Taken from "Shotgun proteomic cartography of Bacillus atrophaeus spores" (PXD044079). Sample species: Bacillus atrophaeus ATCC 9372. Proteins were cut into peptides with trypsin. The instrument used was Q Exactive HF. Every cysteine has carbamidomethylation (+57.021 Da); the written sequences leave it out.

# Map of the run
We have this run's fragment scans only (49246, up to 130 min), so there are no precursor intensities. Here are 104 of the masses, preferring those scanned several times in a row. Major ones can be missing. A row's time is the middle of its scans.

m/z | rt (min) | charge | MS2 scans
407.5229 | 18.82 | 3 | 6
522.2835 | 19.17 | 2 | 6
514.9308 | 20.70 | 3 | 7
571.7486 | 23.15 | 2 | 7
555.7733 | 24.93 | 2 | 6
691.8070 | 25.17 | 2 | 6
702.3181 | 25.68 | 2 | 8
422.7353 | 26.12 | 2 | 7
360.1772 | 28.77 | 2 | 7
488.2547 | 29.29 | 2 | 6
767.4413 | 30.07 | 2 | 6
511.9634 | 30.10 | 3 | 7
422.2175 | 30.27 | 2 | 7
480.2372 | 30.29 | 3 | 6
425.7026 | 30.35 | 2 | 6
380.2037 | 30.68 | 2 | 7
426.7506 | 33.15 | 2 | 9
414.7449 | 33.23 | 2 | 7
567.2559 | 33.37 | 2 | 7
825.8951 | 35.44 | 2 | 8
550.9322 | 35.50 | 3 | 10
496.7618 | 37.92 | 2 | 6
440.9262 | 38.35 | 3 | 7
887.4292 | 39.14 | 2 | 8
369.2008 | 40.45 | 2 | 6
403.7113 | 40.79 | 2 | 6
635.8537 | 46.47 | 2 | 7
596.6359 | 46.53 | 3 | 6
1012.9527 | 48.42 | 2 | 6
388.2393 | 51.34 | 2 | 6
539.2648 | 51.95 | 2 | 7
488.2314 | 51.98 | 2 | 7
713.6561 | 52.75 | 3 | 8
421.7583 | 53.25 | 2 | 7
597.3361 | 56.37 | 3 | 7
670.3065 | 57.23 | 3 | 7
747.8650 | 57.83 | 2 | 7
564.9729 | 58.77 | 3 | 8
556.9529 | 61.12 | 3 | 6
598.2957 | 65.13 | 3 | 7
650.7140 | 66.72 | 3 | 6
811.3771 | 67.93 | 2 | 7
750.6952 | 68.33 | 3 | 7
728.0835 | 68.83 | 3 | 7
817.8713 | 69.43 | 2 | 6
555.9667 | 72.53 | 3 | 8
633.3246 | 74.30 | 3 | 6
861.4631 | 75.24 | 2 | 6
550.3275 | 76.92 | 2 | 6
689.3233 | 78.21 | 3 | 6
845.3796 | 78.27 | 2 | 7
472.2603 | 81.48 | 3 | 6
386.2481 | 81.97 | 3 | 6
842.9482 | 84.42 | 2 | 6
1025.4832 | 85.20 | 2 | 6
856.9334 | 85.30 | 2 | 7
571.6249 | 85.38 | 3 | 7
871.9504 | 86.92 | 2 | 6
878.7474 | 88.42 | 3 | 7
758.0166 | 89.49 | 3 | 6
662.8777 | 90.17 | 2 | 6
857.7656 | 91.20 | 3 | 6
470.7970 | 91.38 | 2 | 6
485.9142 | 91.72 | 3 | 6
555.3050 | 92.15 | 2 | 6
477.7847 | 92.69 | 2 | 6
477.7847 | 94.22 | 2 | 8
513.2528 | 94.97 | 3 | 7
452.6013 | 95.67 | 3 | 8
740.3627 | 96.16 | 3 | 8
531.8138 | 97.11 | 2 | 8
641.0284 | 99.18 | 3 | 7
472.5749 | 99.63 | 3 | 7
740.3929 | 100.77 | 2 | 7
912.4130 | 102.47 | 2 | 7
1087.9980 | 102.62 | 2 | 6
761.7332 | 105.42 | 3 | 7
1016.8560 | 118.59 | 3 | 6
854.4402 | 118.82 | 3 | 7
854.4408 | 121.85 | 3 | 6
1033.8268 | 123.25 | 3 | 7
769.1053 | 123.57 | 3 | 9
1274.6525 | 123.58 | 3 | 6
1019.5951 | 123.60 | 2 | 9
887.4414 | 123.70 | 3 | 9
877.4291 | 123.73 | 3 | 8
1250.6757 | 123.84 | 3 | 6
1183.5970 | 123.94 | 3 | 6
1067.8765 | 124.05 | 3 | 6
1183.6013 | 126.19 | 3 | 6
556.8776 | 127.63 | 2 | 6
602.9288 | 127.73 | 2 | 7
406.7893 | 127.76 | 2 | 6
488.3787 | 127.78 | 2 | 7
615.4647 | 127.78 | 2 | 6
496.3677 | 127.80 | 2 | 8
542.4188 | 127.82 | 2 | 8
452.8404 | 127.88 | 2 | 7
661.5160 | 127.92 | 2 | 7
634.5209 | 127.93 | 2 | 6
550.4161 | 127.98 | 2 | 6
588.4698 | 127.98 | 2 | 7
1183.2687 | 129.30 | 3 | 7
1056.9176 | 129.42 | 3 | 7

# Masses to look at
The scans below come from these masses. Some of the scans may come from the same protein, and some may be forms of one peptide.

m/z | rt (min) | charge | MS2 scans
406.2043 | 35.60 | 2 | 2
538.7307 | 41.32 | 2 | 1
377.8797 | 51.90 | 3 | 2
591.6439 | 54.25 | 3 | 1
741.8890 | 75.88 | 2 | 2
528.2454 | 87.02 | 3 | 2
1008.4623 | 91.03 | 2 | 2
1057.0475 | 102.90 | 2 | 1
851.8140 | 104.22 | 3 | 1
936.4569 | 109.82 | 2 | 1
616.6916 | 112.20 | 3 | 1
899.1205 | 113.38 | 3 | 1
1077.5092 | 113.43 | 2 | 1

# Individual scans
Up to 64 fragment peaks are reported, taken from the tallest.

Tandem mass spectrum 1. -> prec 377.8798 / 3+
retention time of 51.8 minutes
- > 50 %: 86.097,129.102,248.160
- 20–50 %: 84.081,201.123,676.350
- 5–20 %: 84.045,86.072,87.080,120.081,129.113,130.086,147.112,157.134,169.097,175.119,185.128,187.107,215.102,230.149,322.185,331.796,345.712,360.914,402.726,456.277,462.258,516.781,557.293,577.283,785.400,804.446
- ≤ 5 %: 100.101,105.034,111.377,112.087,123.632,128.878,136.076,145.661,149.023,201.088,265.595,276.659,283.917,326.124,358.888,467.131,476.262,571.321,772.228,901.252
Labelled peaks: y1-18 129.102, immonium L/I 86.097, y2 248.160, immonium K-17 84.081, y6 676.350, y1 147.112, y7^2 402.726, y7 804.446, y5 577.283, y4 462.258, a2 187.107, y1-17 130.086, b2 215.102, y9^2 516.781, y2-18 230.149, b4 456.277
What it could be:
- VDIKVDVDTK: confident, 99%
From: DUF4025 domain-containing protein (BATR1942_03680, A0ABM5LVB2)

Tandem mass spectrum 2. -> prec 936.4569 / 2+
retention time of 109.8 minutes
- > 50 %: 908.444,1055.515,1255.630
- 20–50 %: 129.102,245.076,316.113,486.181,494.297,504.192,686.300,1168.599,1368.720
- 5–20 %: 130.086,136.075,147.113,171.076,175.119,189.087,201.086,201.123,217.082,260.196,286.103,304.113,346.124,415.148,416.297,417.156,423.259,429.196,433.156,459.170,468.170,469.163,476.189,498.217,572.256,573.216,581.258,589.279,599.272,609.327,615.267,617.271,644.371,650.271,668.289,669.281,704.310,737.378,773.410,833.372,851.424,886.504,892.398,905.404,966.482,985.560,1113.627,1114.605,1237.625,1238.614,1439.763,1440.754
Labelled peaks: y9 1055.515, y11 1255.630, y8 908.444, y10 1168.599, internal DEA 316.113, b5 504.192, y12 1368.720, y1-18 129.102, b7-18 686.300, b5-18 486.181, y4 494.297, internal DE 245.076, y1 147.113, y2 260.196, y3 423.259, y7 851.424, b4 433.156, immonium Y 136.075, y5 609.327, b3-18 286.103, b4-18 415.148, b6 617.271, b6-18 599.272, b3 304.113, internal EA 201.086, y13 M+1 1440.754, y13 1439.763, internal TD 217.082, y6 737.378, y1-17 130.086, b2-18 171.076, internal TDE 346.124, y11-17 1238.614, a6 589.279, y11-18 1237.625, b2 189.087, internal LS 201.123, b7 704.310, internal DEAL 429.196
What it could be:
- STDEALSLFGNQDAYLK: confident, 99%
From: PhoH-like protein (BATR1942_10980, A0ABN3ZC73)

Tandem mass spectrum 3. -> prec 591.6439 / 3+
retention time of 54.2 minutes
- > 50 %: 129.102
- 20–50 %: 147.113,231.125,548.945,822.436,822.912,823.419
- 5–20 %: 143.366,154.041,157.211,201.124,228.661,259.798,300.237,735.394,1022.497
Labelled peaks: y1-18 129.102, y14^2 M+1 823.419, b7 822.436, y14^2 822.912, y1 147.113, y6 735.394, y2-17 201.124, y9 1022.497
What it could be:
- KHDIEKAESLFEQAK: fairly confident, 90%
From: RapK (BATR1942_00975, A0ABM5LTI6)

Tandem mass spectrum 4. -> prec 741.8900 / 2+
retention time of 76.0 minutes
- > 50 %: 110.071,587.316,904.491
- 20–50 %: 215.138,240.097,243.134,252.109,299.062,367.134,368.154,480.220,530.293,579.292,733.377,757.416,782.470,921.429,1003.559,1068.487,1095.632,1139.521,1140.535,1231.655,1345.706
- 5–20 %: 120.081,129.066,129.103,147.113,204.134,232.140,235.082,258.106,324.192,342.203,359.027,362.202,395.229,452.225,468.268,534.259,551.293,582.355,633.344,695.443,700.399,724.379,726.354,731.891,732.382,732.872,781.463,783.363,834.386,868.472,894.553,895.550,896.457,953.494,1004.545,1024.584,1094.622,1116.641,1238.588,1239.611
Labelled peaks: immonium H 110.071, y10 904.491, y7 587.316, b2 252.109, b5 579.292, y9 757.416, b4 480.220, b3 367.134, y11 1003.559, y6 530.293, y13 1231.655, y14 1345.706, p-17^2 733.377, b8 896.457, b6 726.354, y4 362.202, y1-18 129.103, y2 204.134, internal AG 129.066, b9 953.494, p-18^2 732.872, a5 551.293, immonium F 120.081, a4 452.225, y8 700.399, b2-17 235.082, y12 1116.641, a8 868.472, y1 147.113
What it could be:
- HNDLVFGIGPAGTGK: confident, 99%
From: PhoH-like protein (BATR1942_10980, A0ABN3ZC73)

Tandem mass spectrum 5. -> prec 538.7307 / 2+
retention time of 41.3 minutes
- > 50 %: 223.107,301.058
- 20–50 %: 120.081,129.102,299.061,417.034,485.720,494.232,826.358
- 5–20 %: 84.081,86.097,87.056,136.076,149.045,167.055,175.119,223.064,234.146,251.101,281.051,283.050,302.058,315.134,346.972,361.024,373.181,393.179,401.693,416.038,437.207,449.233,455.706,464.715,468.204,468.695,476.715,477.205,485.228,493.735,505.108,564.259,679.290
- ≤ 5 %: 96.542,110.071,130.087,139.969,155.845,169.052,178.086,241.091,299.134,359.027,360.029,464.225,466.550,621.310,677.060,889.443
Labelled peaks: a2 223.107, y7 826.358, immonium F 120.081, y1-18 129.102, y6 679.290, immonium Y 136.076, b2 251.101, immonium K-17 84.081, y4 449.233, y5 564.259, y2 234.146, y1-17 130.087
What it could be:
- SYFDDSQSK: confident, 99%
From: RapK (BATR1942_00975, A0ABM5LTI6)

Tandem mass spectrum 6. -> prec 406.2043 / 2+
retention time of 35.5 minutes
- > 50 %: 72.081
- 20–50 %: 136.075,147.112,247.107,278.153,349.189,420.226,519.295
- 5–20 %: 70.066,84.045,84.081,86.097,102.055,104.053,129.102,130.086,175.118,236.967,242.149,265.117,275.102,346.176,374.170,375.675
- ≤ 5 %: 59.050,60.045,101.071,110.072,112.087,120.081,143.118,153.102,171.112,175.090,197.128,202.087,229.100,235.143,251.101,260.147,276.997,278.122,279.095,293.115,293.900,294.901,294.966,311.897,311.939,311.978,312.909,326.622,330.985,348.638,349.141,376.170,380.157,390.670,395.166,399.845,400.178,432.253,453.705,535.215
Labelled peaks: immonium V 72.081, y4 420.226, y1 147.112, immonium Y 136.075, y3 349.189, y2 278.153, y5 519.295, immonium K-17 84.081, y1-18 129.102, a2 265.117, b3-18 374.170, immonium E-18 84.045, immonium M 104.053, internal VAA 242.149, y1-17 130.086, a1 102.055, b2-18 275.102, internal VA 171.112, internal VA-28 143.118, b2 293.115
What it could be:
- EYVAAMK: confident, 99%
From: PhoH-like protein (BATR1942_10980, A0ABN3ZC73)

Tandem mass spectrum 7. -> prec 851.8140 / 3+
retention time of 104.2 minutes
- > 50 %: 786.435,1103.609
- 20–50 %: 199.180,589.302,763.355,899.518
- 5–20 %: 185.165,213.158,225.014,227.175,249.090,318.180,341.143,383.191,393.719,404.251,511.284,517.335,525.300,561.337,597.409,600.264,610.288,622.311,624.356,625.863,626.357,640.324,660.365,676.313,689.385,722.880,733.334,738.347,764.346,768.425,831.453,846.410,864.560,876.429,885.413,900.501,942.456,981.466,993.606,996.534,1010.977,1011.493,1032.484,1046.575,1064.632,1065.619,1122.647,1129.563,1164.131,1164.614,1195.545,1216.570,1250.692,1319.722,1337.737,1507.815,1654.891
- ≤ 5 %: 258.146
Labelled peaks: y7 786.435, y10 1103.609, a2 199.180, y8 899.518, b12 1250.692, b13-18^2 660.365, b2 227.175, b9 993.606, internal PGDLK 511.284, b13-18 1319.722, b13 1337.737, b5 597.409, b8 864.560, b10 1064.632, y7^2 393.719, y4 517.335, y9 1046.575, b12^2 625.863, b11^2 561.337, b16 1654.891, internal PGDLKE 640.324, internal LPGD 383.191, y22^2 1164.131, y3 404.251, internal LGF 318.180, y7-18 768.425, y6 689.385, y2-18 258.146
What it could be:
- IILTRPAVEAGESLGFLPGDLKEK: confident, 99%
From: PhoH-like protein (BATR1942_10980, A0ABN3ZC73)

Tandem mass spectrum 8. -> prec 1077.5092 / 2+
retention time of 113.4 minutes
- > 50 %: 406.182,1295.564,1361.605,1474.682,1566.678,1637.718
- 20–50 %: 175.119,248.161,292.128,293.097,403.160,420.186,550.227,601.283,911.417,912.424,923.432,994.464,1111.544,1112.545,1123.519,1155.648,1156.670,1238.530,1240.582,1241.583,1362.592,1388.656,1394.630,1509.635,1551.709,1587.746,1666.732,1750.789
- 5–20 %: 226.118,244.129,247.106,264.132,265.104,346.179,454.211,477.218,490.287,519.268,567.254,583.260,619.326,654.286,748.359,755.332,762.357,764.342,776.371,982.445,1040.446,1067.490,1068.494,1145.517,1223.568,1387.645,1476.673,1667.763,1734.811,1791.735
Labelled peaks: b7 M+1 912.424, b10 M+1 1241.583, y11 M+1 1388.656, y2 248.161, y9 M+1 1112.545, b10 1240.582, b7 911.417, b5 601.283, y9 1111.544, b2 244.129, b8 1040.446, b6 764.342, y11 1387.645, y4 490.287, b2-18 226.118, y5 619.326, b10-17 1223.568, y6 748.359, p-17^2 1067.490
What it could be:
- KDELDYFESIYEEEITK with an M+3 precursor: confident, 99%
From: PhoH-like protein (BATR1942_10980, A0ABN3ZC73)

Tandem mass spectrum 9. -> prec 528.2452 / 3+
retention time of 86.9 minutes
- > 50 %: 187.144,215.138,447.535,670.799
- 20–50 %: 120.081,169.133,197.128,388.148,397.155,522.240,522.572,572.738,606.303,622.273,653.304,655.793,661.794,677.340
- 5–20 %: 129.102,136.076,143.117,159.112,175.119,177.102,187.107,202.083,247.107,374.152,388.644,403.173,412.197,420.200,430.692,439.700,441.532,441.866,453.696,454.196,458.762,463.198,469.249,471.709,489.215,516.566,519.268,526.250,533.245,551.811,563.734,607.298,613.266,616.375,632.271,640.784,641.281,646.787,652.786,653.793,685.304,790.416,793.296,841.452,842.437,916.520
Labelled peaks: none made
What it could be: unassigned

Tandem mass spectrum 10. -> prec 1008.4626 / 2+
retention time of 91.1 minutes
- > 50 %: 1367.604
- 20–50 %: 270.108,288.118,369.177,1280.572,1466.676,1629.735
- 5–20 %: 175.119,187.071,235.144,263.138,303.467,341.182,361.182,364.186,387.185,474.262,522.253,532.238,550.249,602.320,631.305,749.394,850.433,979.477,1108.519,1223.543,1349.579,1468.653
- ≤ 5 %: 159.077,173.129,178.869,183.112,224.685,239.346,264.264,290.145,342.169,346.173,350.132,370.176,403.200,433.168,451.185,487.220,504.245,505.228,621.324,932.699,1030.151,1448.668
Labelled peaks: y12 1367.604, y13 1466.676, y11 1280.572, y14 1629.735, b3-18 270.108, b3 288.118, b4-18 369.177, y3 361.182, y9 1108.519, y1 175.119, y7 850.433, b5-18 532.238, y10 1223.543, b4 387.185, internal VY 263.138, b6-18 631.305, b2 187.071, b5 550.249, y6 749.394, internal VY-28 235.144, y8 979.477, y5 602.320, y12-18 1349.579, a5 522.253, y4 474.262, internal TVY 364.186, y2 290.145, y13-18 1448.668, internal TVY-18 346.173, a2 159.077
What it could be:
- GETVYVSGDEETFQIADR: confident, 99%
From: PhoH-like protein (BATR1942_10980, A0ABN3ZC73)

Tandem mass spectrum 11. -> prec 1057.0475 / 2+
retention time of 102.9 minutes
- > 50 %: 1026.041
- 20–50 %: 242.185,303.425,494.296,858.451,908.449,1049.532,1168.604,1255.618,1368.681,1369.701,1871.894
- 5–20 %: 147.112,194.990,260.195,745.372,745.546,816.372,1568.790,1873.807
Against scan 2, the neutral mass is about 241.18 Da heavier. Shared peaks include that scan's y1, y2, y4, y8, y10 and y11. Shifted by that mass: that scan's b5 to 745.372 (b7 here), b6 to 858.451 (b8 here).
Labelled peaks: y11 1255.618, y8 908.449, y17 1871.894, b8 858.451, b2 242.185, y10 1168.604, y4 494.296, b7 745.372, y2 260.195, y14 1568.790, y1 147.112
What it could be:
- LKSTDEALSLFGNQDAYLK: confident, 99%
From: PhoH-like protein (BATR1942_10980, A0ABN3ZC73)

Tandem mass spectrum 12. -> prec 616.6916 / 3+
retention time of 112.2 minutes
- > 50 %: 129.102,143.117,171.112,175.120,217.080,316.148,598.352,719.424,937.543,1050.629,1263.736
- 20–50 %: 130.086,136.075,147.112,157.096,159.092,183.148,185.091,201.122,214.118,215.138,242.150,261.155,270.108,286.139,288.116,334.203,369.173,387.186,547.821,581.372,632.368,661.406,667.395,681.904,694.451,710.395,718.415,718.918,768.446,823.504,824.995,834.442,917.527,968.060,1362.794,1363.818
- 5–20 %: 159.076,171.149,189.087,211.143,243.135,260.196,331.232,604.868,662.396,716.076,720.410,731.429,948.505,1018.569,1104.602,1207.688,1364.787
Labelled peaks: a2 143.117, y1-18 129.102, internal SEV 316.148, b2 171.112, y12 1263.736, y9 1050.629, y8 937.543, y12^2 632.368, y1 147.112, y1-17 130.086, y13^2 681.904, internal VGG 214.118, b4 387.186, internal ASE-18 270.108, y5 581.372, y7 823.504, b4-18 369.173, internal ASE 288.116, y13 1362.794, y6 694.451, y2 260.196, y14^2 731.429, y3 331.232
What it could be:
- VASEVVGGVLNELHLAIK: confident, 99%
From: RapK (BATR1942_00975, A0ABM5LTI6)

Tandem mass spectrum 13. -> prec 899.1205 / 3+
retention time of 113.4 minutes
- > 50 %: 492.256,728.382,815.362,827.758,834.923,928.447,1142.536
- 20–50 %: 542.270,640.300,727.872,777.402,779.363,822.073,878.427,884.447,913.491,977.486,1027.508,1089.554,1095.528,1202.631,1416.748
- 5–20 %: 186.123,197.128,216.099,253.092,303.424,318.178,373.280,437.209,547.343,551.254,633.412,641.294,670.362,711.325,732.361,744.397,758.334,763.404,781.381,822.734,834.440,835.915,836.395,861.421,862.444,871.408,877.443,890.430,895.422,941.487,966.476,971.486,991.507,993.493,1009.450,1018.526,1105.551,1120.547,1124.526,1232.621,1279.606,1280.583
Labelled peaks: y7 815.362, y10 1142.536, y8 928.447, b14^2 834.923, y4 542.270, b12 1416.748, y11^2 640.300, y9 1027.508, b13^2 777.402, b15^2 884.447, b10 1232.621, y11 1279.606, y6 758.334, y13^2 732.361, y15^2 871.408, y14-17^2 781.381, internal HD 253.092, y10-18 1124.526, internal DALH 437.209, b6 744.397
What it could be:
- VDPYLRPLYDALHDVLGTDHTER: fairly confident, 90%
From: PhoH-like protein (BATR1942_10980, A0ABN3ZC73)

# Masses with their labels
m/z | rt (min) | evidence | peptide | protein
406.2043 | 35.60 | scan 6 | EYVAAMK | PhoH-like protein (A0ABN3ZC73)
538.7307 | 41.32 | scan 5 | SYFDDSQSK | RapK (A0ABM5LTI6)
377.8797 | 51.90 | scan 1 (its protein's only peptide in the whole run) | VDIKVDVDTK | DUF4025 domain-containing protein (A0ABM5LVB2) (rests on one peptide)
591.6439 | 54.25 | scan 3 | KHDIEKAESLFEQAK | RapK (A0ABM5LTI6)
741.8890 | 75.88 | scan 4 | HNDLVFGIGPAGTGK | PhoH-like protein (A0ABN3ZC73)
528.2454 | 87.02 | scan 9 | unknown | -
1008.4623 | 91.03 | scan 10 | GETVYVSGDEETFQIADR | PhoH-like protein (A0ABN3ZC73)
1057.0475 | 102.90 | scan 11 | LKSTDEALSLFGNQDAYLK | PhoH-like protein (A0ABN3ZC73)
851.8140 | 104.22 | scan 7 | IILTRPAVEAGESLGFLPGDLKEK | PhoH-like protein (A0ABN3ZC73)
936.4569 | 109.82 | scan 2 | STDEALSLFGNQDAYLK | PhoH-like protein (A0ABN3ZC73)
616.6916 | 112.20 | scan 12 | VASEVVGGVLNELHLAIK | RapK (A0ABM5LTI6)
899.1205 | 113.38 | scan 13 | VDPYLRPLYDALHDVLGTDHTER | PhoH-like protein (A0ABN3ZC73)
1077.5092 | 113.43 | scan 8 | KDELDYFESIYEEEITK with an M+3 precursor | PhoH-like protein (A0ABN3ZC73)

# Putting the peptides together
- Scans 2, 4, 6, 7, 8, 10, 11 and 13: 8 peptides of PhoH-like protein (BATR1942_10980, A0ABN3ZC73). These scans cover residues 12-30, 44-61, 90-106, 122-143 and 163-209 of its 319 residues.
- Scans 3, 5 and 12: 3 peptides of RapK (BATR1942_00975, A0ABM5LTI6). These scans cover residues 4-36 and 75-83 of its 371 residues.